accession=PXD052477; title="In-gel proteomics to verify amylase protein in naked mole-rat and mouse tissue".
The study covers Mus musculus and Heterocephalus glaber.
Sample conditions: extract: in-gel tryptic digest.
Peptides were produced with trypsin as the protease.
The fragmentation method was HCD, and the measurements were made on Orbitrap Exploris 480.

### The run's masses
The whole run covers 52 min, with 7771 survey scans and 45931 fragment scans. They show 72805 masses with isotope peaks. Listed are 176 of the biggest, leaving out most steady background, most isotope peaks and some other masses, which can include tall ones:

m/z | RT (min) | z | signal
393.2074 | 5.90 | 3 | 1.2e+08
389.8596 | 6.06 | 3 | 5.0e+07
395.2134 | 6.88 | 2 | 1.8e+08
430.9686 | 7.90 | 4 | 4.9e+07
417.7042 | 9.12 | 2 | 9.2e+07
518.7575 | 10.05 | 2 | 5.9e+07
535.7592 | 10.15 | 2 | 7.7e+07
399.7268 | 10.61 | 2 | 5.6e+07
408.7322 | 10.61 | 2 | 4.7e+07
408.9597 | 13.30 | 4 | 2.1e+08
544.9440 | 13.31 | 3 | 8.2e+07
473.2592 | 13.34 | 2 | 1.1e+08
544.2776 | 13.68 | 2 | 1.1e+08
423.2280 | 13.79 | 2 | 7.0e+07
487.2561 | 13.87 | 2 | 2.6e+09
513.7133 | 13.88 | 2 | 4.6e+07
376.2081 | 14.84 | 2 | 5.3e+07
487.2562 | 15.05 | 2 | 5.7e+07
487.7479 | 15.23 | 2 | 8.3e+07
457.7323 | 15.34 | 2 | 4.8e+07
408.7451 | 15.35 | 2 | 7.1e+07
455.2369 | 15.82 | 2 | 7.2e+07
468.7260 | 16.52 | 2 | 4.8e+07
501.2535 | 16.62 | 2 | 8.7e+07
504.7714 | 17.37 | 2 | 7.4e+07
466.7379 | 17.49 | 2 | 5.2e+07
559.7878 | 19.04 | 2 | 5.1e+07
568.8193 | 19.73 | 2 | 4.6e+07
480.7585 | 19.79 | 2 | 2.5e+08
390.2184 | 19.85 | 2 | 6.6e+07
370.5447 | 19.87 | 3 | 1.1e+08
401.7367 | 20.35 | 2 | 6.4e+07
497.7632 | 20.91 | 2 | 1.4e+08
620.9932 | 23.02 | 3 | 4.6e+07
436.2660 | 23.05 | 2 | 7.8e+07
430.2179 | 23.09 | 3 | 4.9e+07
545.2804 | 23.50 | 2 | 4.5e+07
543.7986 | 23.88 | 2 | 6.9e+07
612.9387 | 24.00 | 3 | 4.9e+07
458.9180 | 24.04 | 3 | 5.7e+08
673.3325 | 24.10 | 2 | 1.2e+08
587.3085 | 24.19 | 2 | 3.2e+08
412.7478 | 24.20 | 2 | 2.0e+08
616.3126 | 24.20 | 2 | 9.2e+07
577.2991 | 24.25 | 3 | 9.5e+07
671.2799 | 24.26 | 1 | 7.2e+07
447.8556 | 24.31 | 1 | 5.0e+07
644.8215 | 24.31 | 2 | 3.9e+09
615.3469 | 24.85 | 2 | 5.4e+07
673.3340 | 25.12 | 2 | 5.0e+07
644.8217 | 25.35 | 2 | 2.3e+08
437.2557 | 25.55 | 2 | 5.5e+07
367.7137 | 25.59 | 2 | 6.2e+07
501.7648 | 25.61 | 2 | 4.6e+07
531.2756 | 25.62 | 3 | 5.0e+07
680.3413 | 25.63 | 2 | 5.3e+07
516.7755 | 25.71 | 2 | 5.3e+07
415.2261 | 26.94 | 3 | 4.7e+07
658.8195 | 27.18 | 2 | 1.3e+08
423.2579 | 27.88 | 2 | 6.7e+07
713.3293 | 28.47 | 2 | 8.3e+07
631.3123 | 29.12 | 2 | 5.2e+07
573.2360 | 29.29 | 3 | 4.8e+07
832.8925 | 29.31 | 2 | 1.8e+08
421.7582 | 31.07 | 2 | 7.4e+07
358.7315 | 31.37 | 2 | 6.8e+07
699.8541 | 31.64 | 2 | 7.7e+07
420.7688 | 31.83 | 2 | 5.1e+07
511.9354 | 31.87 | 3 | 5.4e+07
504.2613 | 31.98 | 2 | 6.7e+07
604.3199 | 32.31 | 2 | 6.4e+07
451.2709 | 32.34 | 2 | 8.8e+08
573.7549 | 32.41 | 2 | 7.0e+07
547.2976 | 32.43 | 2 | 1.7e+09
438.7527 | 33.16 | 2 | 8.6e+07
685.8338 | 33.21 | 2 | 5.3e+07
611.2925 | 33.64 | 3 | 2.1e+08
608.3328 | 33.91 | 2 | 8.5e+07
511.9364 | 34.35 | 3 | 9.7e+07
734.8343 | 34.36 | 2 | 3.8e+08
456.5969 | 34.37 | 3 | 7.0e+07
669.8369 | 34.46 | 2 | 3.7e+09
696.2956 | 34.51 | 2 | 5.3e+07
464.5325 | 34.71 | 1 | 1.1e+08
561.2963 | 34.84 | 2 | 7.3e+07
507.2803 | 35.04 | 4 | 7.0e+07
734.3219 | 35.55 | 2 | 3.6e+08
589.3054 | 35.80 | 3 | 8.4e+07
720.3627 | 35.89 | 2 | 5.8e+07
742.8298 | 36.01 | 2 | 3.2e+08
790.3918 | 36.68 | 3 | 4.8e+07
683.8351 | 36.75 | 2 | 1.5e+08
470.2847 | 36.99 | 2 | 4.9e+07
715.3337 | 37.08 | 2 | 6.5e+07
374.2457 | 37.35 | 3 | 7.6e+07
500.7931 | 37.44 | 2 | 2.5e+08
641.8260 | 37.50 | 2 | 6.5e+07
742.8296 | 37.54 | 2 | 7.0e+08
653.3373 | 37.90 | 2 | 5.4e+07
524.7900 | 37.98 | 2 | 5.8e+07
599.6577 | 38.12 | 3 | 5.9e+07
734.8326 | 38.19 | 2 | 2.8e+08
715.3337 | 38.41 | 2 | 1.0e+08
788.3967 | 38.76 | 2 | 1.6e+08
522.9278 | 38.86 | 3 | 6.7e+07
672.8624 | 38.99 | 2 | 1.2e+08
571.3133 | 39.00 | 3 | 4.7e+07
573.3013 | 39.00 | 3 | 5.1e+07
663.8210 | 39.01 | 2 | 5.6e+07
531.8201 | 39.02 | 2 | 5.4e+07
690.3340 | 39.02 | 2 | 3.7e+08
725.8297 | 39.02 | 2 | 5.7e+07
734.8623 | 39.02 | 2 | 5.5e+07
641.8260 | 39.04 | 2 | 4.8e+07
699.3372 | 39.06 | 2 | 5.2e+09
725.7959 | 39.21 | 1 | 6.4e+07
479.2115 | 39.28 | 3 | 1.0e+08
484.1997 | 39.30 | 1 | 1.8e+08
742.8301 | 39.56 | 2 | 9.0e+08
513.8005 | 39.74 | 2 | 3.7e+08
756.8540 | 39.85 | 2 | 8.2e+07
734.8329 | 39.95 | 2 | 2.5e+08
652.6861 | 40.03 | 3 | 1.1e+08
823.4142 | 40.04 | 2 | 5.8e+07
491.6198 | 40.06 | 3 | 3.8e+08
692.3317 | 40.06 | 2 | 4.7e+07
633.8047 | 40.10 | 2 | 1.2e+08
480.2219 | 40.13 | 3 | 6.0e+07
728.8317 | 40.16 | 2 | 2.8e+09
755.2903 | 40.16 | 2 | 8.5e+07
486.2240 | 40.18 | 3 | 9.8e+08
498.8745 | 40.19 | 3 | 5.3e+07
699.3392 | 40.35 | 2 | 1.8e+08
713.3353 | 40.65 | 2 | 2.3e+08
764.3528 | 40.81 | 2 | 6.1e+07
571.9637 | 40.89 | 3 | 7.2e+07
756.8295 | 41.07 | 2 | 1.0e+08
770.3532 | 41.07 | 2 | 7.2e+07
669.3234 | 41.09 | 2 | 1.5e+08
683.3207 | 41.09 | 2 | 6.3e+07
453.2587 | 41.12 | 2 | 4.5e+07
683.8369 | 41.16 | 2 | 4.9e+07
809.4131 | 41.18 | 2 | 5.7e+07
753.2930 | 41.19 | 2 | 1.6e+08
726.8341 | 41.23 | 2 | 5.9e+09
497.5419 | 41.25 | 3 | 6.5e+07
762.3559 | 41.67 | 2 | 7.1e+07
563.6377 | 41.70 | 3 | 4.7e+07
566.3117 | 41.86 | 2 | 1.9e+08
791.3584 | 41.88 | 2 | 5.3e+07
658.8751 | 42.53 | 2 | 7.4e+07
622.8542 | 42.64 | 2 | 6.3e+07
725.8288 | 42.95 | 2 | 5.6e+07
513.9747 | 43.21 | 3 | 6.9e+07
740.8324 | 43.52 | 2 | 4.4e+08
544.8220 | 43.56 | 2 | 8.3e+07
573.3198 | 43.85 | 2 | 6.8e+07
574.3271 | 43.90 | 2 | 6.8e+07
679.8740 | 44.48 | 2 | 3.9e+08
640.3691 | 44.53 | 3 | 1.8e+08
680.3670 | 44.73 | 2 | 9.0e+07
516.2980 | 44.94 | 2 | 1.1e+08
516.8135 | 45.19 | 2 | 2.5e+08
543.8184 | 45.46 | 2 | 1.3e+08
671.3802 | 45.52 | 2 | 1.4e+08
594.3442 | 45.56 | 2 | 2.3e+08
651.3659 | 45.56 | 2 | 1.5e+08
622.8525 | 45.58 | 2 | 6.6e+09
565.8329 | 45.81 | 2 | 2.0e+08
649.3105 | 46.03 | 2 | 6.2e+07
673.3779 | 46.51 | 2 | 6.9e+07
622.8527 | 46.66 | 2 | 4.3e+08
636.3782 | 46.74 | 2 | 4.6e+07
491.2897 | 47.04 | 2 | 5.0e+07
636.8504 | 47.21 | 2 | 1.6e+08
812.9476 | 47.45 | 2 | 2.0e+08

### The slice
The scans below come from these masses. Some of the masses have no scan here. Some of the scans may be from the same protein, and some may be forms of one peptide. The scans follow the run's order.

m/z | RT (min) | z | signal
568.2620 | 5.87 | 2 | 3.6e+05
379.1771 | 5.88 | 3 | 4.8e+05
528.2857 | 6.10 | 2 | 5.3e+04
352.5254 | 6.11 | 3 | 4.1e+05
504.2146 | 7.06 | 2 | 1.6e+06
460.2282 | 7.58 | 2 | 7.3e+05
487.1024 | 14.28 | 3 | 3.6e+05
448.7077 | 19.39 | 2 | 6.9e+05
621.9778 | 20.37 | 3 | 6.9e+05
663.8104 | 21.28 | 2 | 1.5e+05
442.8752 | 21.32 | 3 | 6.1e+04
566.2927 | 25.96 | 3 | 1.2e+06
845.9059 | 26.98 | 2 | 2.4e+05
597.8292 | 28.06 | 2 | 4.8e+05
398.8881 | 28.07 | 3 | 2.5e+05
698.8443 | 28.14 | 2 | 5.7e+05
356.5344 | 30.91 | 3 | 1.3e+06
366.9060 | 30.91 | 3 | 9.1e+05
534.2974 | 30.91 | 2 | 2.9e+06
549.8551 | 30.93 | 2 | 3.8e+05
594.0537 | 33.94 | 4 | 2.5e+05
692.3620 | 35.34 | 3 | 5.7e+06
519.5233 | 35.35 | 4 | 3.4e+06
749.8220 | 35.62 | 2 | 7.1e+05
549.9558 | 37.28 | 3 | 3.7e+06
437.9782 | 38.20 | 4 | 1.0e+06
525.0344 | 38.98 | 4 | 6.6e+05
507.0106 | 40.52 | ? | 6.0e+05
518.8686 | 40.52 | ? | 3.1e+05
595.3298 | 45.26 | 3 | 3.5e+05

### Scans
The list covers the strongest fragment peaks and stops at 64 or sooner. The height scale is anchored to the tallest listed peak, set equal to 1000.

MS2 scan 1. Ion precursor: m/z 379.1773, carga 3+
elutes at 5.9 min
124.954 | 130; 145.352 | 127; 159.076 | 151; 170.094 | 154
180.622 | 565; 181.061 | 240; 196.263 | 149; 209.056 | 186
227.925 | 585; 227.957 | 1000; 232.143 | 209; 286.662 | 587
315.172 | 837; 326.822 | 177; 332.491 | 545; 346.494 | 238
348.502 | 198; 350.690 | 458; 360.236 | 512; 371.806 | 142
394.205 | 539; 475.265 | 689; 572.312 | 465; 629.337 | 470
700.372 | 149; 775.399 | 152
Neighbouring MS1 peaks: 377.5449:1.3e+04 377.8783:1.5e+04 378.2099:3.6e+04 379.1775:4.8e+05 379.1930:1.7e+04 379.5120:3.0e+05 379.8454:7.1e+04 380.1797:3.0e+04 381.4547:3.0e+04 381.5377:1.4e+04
Potential peptides:
#1 NM[Oxidation]SSAGPDGRK [firm, 99%]
Peaks accounted for: 159.076: SA internal | 180.622: y3++ | 286.662: y5++ | 315.172: y6++ | 350.690: y7++ | 360.236: y3 | 394.205: y8++ | 475.265: y4 | 572.312: y5 | 629.337: y6 | 700.372: y7

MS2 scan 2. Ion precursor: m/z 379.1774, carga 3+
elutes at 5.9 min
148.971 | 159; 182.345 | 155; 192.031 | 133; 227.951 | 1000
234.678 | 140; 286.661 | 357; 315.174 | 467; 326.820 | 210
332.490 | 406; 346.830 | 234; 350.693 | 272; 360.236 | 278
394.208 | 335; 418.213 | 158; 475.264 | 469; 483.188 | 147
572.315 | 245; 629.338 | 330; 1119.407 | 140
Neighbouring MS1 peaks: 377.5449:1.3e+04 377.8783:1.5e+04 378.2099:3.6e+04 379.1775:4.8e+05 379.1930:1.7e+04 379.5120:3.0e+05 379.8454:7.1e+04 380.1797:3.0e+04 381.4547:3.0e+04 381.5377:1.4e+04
Same precursor as scan 1 and at about the same time. Shared peaks include scan 1's y3, y4, y5, y5++, y6, y6++, y7++ and y8++.
Potential peptides:
#1 NM[Oxidation]SSAGPDGRK [firm, 99%]
Peaks accounted for: 286.661: y5++ | 315.174: y6++ | 350.693: y7++ | 360.236: y3 | 394.208: y8++ | 475.264: y4 | 572.315: y5 | 629.338: y6

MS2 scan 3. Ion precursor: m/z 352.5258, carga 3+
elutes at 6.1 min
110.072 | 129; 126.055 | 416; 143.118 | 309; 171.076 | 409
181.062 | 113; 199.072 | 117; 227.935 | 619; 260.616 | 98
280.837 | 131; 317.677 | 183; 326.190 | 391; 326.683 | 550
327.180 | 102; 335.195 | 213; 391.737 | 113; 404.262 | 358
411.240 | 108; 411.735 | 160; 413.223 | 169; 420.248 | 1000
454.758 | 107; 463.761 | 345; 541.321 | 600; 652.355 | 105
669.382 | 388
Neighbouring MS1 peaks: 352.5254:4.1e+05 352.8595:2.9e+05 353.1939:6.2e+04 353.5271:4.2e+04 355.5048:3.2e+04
Potential peptides:
#1 ESGLQHTRK [firm, 99%]
Peaks accounted for: 110.072: immonium H | 199.072: b2-H2O | 326.190: y5-H2O++ | 326.683: y5-NH3++ | 335.195: y5++ | 391.737: y6++ | 404.262: y3 | 411.240: y7-H2O++ | 411.735: y7-NH3++ | 420.248: y7++ | 454.758: y8-H2O++ | 463.761: y8++ | 541.321: y4 | 652.355: y5-NH3 | 669.382: y5

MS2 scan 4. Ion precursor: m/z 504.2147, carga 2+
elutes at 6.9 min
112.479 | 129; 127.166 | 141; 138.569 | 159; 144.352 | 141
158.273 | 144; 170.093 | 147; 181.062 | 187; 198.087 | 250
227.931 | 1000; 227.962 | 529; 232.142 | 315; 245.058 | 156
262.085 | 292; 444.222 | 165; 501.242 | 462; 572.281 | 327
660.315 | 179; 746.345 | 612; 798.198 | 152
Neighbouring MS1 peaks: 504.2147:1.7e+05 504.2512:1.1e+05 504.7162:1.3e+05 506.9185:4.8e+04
Against scan 1, the neutral mass is about 128.10 Da lighter. Shifted by that mass: that scan's y3 to 232.142 (y2 here), y5 to 444.222 (y4 here), y6 to 501.242 (y5 here), y7 to 572.281 (y6 here).
Potential peptides:
#1 NM[Oxidation]SSAGPDGR [firm, 99%]
Peaks accounted for: 198.087: b2-CH4SO | 232.142: y2 | 245.058: b2-NH3 | 262.085: b2 | 444.222: y4 | 501.242: y5 | 572.281: y6 | 746.345: y8

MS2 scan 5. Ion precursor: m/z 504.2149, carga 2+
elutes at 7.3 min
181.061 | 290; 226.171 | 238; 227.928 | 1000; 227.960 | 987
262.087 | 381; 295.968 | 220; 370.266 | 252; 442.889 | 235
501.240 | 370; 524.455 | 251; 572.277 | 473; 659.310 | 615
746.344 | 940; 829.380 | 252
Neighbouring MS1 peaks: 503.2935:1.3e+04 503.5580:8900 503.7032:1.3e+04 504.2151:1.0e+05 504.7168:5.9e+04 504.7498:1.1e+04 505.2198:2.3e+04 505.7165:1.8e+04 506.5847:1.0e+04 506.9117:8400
Same precursor as scan 4 and at about the same time. Shared peaks include scan 4's b2, y5, y6 and y8.
Potential peptides:
#1 NM[Oxidation]SSAGPDGR [good, 90%]
Peaks accounted for: 262.087: b2 | 501.240: y5 | 572.277: y6 | 659.310: y7 | 746.344: y8 | 829.380: y9-CH4SO

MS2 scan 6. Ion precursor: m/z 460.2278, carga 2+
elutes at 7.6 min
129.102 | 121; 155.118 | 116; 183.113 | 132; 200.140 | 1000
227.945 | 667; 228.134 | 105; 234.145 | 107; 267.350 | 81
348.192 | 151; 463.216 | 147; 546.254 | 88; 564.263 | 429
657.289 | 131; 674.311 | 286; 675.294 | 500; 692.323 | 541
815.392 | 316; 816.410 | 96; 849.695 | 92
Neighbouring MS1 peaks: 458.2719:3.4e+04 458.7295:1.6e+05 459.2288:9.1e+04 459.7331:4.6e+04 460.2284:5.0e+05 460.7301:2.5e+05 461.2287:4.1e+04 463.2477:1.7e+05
Potential peptides:
#1 NIQTDNSK [firm, 99%]
Peaks accounted for: 129.102: y1-H2O | 200.140: a2 | 228.134: b2 | 234.145: y2 | 348.192: y3 | 463.216: y4 | 546.254: y5-H2O | 564.263: y5 | 674.311: y6-H2O | 675.294: y6-NH3 | 692.323: y6

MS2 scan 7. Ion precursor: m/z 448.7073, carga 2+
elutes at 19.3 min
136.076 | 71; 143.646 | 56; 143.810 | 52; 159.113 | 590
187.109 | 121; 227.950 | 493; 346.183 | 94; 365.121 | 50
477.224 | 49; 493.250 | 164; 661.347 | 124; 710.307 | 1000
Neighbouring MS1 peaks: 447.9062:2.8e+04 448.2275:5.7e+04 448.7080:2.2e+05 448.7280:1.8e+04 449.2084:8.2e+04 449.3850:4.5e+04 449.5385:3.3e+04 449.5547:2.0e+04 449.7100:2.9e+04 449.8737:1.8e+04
Potential peptides:
#1 SVGC[Carbamidomethyl]FGNR [good, 90%]
Peaks accounted for: 159.113: a2 | 187.109: b2 | 346.183: y3 | 493.250: y4 | 710.307: y6

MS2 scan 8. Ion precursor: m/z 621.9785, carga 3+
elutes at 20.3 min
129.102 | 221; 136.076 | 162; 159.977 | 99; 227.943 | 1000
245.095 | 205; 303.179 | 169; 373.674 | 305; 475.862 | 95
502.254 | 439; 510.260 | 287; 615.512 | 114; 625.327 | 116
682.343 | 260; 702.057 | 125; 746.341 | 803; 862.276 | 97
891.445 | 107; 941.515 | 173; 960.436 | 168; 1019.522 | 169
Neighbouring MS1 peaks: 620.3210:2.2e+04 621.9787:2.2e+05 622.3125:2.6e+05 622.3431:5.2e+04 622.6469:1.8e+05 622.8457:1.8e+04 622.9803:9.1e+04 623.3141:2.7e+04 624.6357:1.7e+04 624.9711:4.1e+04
Potential peptides:
#1 KVKEQYQDVPM[Oxidation]PEEK [good, 90%]
Peaks accounted for: 129.102: y1-H2O | 136.076: immonium Y | 245.095: PM[Oxidation] internal | 373.674: y6++ | 502.254: y4 | 510.260: b8++ | 682.343: y6-CH4SO | 746.341: y6 | 960.436: y8 | 1019.522: b8

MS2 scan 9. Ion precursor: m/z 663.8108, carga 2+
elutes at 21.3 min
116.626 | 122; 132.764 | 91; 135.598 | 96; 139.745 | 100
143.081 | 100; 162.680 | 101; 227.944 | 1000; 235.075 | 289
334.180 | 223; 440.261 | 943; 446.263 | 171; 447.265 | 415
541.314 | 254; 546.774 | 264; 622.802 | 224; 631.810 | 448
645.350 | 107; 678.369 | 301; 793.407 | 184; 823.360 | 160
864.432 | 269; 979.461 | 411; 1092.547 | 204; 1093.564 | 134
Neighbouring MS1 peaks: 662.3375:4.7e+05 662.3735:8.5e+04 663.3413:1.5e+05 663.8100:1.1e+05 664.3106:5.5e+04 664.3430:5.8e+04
Potential peptides:
#1 SM[Oxidation]LDADHTPPAR [firm, 99%]
Peaks accounted for: 235.075: b2 | 440.261: y4 | 541.314: y5 | 546.774: y10++ | 631.810: p-CH4SO++ | 678.369: y6 | 823.360: b8-CH4SO | 864.432: y8 | 979.461: y9 | 1092.547: y10

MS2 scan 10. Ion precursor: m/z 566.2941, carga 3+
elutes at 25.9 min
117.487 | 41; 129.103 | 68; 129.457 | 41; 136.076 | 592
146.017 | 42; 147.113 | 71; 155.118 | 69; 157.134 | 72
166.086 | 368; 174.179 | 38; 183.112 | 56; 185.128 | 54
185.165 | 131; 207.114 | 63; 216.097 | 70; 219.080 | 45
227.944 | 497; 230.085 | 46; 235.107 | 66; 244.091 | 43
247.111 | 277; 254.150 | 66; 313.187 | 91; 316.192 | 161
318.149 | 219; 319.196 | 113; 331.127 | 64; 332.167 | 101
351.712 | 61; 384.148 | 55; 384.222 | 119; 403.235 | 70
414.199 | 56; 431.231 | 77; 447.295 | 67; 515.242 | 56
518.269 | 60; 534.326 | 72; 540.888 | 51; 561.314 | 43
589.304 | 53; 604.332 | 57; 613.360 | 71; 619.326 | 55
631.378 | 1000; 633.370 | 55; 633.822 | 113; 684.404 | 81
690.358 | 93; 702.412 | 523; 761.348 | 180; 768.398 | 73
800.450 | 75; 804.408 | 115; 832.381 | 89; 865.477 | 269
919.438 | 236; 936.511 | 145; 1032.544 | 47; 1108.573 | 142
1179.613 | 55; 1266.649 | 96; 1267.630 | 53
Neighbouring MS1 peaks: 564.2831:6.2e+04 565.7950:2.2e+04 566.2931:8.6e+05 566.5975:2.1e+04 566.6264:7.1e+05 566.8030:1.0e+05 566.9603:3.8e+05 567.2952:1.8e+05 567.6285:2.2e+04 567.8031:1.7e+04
Potential peptides:
#1 VM[Oxidation]AISAGDAYAPSKATK [firm, 99%]
Peaks accounted for: 129.103: y1-H2O | 136.076: immonium Y | 147.113: y1 | 157.134: AI-CO internal | 183.112: b2-CH4SO | 185.128: AI internal | 207.114: AY-CO internal | 216.097: SAG internal | 219.080: M[Oxidation]A internal | 235.107: AY internal | 244.091: AGD internal | 247.111: b2 | 254.150: b3-CH4SO | 313.187: PSK internal | 316.192: y6++ | 318.149: b3 | 319.196: y3 | 331.127: SAGD internal | 332.167: M[Oxidation]AI internal | 351.712: y7++ | 384.222: APSK internal | 403.235: a4 | 431.231: b4 | 447.295: y4 | 518.269: b5 | 534.326: y5 | 589.304: b6 | 613.360: y6-H2O | 631.378: y6 | 633.822: y13++ | 684.404: y7-H2O | 690.358: y14++ | 702.412: y7 | 761.348: b8 | 832.381: b9 | 865.477: y8 | 936.511: y9 | 1108.573: y11 | 1179.613: y12 | 1266.649: y13

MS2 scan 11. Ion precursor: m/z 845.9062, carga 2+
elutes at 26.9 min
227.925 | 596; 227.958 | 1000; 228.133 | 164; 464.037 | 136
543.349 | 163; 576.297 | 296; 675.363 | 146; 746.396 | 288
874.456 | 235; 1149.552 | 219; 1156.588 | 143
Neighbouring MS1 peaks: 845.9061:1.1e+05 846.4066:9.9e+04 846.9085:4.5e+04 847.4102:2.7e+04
Potential peptides:
#1 VQNEAM[Oxidation]QQAVC[Carbamidomethyl]GALR [good, 90%]
Peaks accounted for: 228.133: b2 | 576.297: y5 | 675.363: y6 | 746.396: y7 | 874.456: y8 | 1149.552: y10 | 1156.588: y11-CH4SO

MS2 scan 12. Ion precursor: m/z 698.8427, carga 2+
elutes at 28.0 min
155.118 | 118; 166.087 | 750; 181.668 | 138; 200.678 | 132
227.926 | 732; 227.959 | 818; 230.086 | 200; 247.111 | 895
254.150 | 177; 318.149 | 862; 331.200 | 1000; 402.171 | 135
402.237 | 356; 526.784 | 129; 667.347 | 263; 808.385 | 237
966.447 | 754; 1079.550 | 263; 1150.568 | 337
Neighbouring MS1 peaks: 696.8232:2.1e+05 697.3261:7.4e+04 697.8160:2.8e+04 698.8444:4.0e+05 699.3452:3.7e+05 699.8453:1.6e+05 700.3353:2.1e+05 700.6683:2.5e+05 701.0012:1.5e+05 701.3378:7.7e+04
Relative to scan 10, this peptide measures about 300.19 Da lighter. Recurring here: scan 10's b2 and b3. Shifted by that mass: that scan's y11 to 808.385 (y8 here), y13 to 966.447 (y10 here).
Potential peptides:
#1 VM[Oxidation]AISAGDAYAPSK [good, 90%]
Peaks accounted for: 247.111: b2 | 254.150: b3-CH4SO | 318.149: b3 | 331.200: y3 | 402.237: y4 | 808.385: y8 | 966.447: y10 | 1079.550: y11 | 1150.568: y12

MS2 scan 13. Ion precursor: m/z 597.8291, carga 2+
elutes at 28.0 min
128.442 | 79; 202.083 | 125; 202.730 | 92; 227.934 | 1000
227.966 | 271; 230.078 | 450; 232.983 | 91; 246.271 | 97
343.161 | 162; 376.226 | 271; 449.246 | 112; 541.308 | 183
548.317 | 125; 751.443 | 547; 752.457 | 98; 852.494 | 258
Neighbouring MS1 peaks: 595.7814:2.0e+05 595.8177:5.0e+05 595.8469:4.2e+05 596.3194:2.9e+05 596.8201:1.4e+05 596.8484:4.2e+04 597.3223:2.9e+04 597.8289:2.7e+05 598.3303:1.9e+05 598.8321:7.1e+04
Potential peptides:
#1 NDITPLHVASK [good, 90%]
Peaks accounted for: 202.083: a2 | 230.078: b2 | 343.161: b3 | 376.226: y7++ | 541.308: y5 | 751.443: y7 | 852.494: y8

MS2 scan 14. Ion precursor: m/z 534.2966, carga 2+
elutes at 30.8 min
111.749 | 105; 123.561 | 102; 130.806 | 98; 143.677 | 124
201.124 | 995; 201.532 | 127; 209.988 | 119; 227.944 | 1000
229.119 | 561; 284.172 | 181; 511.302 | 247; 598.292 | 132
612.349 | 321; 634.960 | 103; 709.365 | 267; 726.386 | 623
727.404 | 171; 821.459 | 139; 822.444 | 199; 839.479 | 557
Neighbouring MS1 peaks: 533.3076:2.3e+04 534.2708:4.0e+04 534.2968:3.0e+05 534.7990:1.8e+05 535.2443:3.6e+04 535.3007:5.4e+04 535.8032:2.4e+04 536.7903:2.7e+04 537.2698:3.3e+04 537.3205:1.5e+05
Potential peptides:
#1 DLLNTGGLHK [firm, 99%]
Peaks accounted for: 201.124: a2 | 229.119: b2 | 284.172: y2 | 511.302: y5 | 612.349: y6 | 709.365: y7-NH3 | 726.386: y7 | 821.459: y8-H2O | 822.444: y8-NH3 | 839.479: y8

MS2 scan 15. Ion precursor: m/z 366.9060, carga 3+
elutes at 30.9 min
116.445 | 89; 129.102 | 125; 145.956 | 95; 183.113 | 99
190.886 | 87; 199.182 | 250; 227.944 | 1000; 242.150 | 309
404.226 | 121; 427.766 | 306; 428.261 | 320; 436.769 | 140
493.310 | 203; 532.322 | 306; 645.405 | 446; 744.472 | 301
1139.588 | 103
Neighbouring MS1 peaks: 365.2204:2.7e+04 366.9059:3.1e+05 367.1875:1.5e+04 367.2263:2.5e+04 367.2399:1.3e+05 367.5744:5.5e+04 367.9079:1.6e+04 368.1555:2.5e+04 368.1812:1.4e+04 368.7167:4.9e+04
Potential peptides:
#1 LLQVLKQTR [firm, 99%]
Peaks accounted for: 199.182: a2 | 242.150: LQ internal | 404.226: y3 | 427.766: y7-H2O++ | 428.261: y7-NH3++ | 436.769: y7++ | 493.310: y8++ | 532.322: y4 | 645.405: y5 | 744.472: y6

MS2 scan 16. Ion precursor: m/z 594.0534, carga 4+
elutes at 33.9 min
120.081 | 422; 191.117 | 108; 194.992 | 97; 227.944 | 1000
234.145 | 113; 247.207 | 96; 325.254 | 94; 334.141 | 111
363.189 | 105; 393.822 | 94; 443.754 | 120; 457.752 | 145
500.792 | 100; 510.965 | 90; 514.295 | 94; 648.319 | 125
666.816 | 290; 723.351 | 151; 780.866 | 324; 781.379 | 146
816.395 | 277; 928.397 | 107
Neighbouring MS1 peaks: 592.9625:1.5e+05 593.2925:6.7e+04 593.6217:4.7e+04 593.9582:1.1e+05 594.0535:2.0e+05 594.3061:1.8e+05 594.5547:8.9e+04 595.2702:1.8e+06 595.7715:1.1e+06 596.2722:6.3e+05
Potential peptides:
#1 KDDTKAAALLLQNDNNADVESK [tentative, 60%]
#2 none of these [tentative, 40%]
Peaks accounted for: 234.145: y2 | 363.189: y3 | 457.752: b9++ | 514.295: b10++ | 648.319: y6

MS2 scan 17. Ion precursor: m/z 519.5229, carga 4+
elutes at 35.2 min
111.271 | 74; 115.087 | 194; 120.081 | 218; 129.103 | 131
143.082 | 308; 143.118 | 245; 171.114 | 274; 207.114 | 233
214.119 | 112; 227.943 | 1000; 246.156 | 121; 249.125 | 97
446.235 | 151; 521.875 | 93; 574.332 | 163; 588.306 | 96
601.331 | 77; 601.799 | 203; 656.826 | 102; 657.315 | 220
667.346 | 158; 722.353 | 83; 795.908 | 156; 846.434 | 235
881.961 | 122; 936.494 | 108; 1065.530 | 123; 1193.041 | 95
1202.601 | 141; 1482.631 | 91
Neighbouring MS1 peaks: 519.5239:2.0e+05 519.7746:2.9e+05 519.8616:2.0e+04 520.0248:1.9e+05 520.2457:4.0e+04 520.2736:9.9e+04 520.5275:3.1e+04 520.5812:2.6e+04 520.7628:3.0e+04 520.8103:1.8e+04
Potential peptides:
#1 VAAAATFIQHESFQKAEAR [firm, 99%]
Peaks accounted for: 115.087: AA-CO internal | 120.081: immonium F | 143.082: AA internal | 143.118: a2 | 171.114: b2 | 214.119: AAA internal | 246.156: y2 | 249.125: TF internal | 446.235: y4 | 574.332: y5 | 588.306: y15+++ | 601.799: y10++ | 656.826: y11-H2O++ | 657.315: y11-NH3++ | 795.908: y13++ | 846.434: y14++ | 881.961: y15++ | 936.494: y8 | 1065.530: y9 | 1202.601: y10

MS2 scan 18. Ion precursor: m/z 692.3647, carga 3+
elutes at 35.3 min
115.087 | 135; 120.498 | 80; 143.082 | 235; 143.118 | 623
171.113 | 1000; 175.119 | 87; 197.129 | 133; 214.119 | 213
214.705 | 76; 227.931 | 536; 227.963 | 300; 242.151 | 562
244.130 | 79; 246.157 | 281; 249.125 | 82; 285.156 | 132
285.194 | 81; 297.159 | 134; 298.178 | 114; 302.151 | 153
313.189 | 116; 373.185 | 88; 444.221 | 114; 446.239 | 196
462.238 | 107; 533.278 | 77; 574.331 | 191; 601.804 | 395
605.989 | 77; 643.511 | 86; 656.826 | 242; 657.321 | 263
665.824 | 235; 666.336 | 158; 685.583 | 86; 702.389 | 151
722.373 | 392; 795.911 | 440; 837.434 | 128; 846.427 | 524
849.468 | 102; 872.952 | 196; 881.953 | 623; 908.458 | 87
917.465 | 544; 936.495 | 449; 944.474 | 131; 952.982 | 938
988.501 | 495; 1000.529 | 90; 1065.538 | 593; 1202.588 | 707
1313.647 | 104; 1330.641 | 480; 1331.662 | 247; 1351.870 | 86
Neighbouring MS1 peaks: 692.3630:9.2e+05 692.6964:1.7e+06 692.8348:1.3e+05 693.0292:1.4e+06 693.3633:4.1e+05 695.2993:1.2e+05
Same neutral mass as scan 17, in a different charge state and at about the same time. The peaks in common include scan 17's y5, y8, y9, y10, y10++, y13++, y14++ and y15++.
Potential peptides:
#1 VAAAATFIQHESFQKAEAR [firm, 99%]
Peaks accounted for: 115.087: AA-CO internal | 143.082: AA internal | 143.118: a2 | 171.113: b2 | 175.119: y1 | 214.119: AAA internal | 242.151: b3 | 244.130: AAT internal | 246.157: y2 | 249.125: TF internal | 285.156: AAAA internal | 285.194: a4 | 313.189: b4 | 446.239: y4 | 533.278: y9++ | 574.331: y5 | 601.804: y10++ | 656.826: y11-H2O++ | 657.321: y11-NH3++ | 665.824: y11++ | 702.389: y6 | 722.373: y12++ | 795.911: y13++ | 837.434: y14-H2O++ | 846.427: y14++ | 849.468: y7 | 872.952: y15-H2O++ | 881.953: y15++ | 908.458: y16-H2O++ | 917.465: y16++ | 936.495: y8 | 944.474: y17-NH3++ | 952.982: y17++ | 988.501: y18++ | 1065.538: y9 | 1202.588: y10 | 1313.647: y11-NH3 | 1330.641: y11

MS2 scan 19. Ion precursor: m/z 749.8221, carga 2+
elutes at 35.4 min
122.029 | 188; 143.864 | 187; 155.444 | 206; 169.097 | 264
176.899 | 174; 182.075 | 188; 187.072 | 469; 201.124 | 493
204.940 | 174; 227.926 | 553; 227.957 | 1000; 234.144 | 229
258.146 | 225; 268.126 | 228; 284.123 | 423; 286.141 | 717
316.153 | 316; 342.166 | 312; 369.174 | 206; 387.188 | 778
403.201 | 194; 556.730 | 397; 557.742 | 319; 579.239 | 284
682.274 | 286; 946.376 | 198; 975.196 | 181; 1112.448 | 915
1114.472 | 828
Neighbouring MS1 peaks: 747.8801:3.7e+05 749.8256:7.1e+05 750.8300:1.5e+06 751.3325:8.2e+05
Potential peptides: no confident match

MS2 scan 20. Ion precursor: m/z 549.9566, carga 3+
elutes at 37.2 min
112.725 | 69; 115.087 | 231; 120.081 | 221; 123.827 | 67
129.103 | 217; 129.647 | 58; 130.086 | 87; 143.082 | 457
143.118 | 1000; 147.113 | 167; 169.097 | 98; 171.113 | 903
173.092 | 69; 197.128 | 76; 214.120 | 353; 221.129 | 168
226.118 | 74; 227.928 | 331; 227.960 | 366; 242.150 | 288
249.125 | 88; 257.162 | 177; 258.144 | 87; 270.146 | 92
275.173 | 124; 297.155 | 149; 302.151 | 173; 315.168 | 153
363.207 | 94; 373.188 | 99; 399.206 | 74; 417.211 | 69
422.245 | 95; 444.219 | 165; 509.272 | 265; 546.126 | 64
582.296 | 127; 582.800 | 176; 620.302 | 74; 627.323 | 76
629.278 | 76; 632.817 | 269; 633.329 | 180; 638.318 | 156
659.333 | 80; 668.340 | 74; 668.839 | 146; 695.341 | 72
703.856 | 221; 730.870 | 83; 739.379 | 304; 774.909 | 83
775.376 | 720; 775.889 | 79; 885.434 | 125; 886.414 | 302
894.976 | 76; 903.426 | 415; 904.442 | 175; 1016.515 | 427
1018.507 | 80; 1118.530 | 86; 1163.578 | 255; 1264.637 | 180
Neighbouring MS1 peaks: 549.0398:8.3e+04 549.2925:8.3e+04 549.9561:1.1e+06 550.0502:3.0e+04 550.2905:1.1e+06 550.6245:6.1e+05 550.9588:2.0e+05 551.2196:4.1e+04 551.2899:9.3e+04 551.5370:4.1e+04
Compared with scan 17, the neutral mass is about 427.21 Da lighter. Shared peaks include that scan's b2. Moved by the same mass, divided by the ion's charge: that scan's y5 to 147.113 (y1 here), y8 to 509.272 (y4 here), y9 to 638.318 (y5 here), y10 to 775.376 (y6 here), y13++ to 582.296 (y9++ here).
Potential peptides:
#1 VAAAATFIQHESFQK [firm, 99%]
Peaks accounted for: 115.087: AA-CO internal | 120.081: immonium F | 129.103: y1-H2O | 130.086: y1-NH3 | 143.082: AA internal | 143.118: a2 | 147.113: y1 | 171.113: b2 | 173.092: AT internal | 214.120: AAA internal | 221.129: TF-CO internal | 242.150: b3 | 249.125: TF internal | 257.162: y2-H2O | 258.144: y2-NH3 | 275.173: y2 | 315.168: AAAT internal | 422.245: y3 | 509.272: y4 | 582.296: y9++ | 582.800: y9++ isotope | 620.302: y5-H2O | 632.817: y10++ | 638.318: y5 | 659.333: y11-H2O++ | 668.340: y11++ | 695.341: y12-NH3++ | 703.856: y12++ | 730.870: y13-NH3++ | 739.379: y13++ | 774.909: y14++ | 775.376: y6 | 885.434: y7-H2O | 886.414: y7-NH3 | 903.426: y7 | 1016.515: y8 | 1163.578: y9 | 1264.637: y10

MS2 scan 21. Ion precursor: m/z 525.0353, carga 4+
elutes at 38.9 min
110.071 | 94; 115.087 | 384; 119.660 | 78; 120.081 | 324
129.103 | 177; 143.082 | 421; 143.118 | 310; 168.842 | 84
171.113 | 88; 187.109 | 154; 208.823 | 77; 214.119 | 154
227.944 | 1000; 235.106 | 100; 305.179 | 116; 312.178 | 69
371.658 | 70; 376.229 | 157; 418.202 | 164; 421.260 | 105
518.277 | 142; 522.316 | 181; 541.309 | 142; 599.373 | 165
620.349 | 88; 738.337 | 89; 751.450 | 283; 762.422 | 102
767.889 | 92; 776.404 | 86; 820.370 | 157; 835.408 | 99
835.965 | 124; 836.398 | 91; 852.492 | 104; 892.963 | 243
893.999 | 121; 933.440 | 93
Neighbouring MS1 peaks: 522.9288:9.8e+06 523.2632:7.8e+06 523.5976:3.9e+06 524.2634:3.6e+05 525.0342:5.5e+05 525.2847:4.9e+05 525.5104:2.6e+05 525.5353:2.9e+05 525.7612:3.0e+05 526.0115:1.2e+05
Relative to scan 13, the neutral mass is about 902.47 Da heavier. Shared peaks include that scan's y5, y7, y7++ and y8.
Potential peptides:
#1 AAAVDFTARNDITPLHVASK [good, 90%]
Peaks accounted for: 110.071: immonium H | 115.087: a2 | 120.081: immonium F | 129.103: y1-H2O | 143.082: b2 | 214.119: b3 | 305.179: y3 | 376.229: y7++ | 541.309: y5 | 751.450: y7 | 852.492: y8 | 892.963: y16++

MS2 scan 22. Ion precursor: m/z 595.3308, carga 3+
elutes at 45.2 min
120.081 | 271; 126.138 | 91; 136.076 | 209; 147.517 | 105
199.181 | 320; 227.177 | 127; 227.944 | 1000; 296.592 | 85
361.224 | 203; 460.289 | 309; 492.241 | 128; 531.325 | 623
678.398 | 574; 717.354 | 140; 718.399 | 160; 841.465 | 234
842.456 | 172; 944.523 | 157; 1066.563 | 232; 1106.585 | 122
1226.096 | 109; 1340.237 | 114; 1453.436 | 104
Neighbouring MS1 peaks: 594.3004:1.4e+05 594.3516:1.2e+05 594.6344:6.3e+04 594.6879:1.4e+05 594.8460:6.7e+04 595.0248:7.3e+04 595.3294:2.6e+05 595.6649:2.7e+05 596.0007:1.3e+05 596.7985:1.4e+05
Potential peptides:
#1 IITKDFPQYFAVVSR [firm, 99%]
Peaks accounted for: 120.081: immonium F | 136.076: immonium Y | 199.181: a2 | 227.177: b2 | 361.224: y3 | 460.289: y4 | 531.325: y5 | 678.398: y6 | 718.399: b6 | 841.465: y7 | 1066.563: y9 | 1106.585: b9

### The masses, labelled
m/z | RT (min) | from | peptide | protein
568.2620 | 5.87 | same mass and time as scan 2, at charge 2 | NM[Oxidation]SSAGPDGRK | PKP2
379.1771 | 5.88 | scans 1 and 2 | NM[Oxidation]SSAGPDGRK | PKP2
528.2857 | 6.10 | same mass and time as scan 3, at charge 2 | ESGLQHTRK | PKP2
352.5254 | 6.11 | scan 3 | ESGLQHTRK | PKP2
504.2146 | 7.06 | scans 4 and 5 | NM[Oxidation]SSAGPDGR | PKP2
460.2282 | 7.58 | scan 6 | NIQTDNSK | PKP2
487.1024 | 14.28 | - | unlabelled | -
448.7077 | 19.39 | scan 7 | SVGC[Carbamidomethyl]FGNR | PKP2
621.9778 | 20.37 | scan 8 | KVKEQYQDVPM[Oxidation]PEEK | PKP2
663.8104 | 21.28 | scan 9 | SM[Oxidation]LDADHTPPAR | PKP2
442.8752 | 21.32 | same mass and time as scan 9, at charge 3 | SM[Oxidation]LDADHTPPAR | PKP2
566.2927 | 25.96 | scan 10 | VM[Oxidation]AISAGDAYAPSKATK | PKP2
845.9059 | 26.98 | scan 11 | VQNEAM[Oxidation]QQAVC[Carbamidomethyl]GALR | PKP2
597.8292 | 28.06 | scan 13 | NDITPLHVASK | Ankyrin-3 (G5BXS3)
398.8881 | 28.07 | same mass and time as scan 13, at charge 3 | NDITPLHVASK | Ankyrin-3 (G5BXS3)
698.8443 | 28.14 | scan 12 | VM[Oxidation]AISAGDAYAPSK | PKP2
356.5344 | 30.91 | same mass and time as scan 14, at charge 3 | DLLNTGGLHK | PKP2
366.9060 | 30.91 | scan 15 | LLQVLKQTR | PKP2
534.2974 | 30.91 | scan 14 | DLLNTGGLHK | PKP2
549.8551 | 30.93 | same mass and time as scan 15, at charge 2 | LLQVLKQTR | PKP2
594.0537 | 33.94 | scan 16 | KDDTKAAALLLQNDNNADVESK (uncertain) | Ankyrin-3 (G5BXS3), if the peptide is right
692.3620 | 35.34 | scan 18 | VAAAATFIQHESFQKAEAR | PKP2
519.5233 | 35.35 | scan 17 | VAAAATFIQHESFQKAEAR | PKP2
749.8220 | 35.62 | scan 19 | unlabelled | -
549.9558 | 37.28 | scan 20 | VAAAATFIQHESFQK | PKP2
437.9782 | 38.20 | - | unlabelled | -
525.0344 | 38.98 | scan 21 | AAAVDFTARNDITPLHVASK | Ankyrin-3 (G5BXS3)
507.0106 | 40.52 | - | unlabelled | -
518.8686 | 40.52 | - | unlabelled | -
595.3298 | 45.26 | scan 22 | IITKDFPQYFAVVSR | Ankyrin-3 (G5BXS3)

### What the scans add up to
- Scans 1, 2, 3, 4, 5, 6, 7, 8, 9, 10, 11, 12, 14, 15, 17, 18 and 20: 14 peptides of Plakophilin-2 (PKP2, A0A0P6J7J0, Heterocephalus glaber). These scans cover residues 358-388, 406-420, 442-450, 520-530, 592-607, 610-624, 684-692 and 768-794 of its 837 residues.
- Scans 13, 21 and 22: 3 peptides of Ankyrin-3 (GW7_01938, G5BXS3, Heterocephalus glaber). These scans cover residues 258-277 and 1125-1139 of its 3264 residues. Scan 16 may belong here too.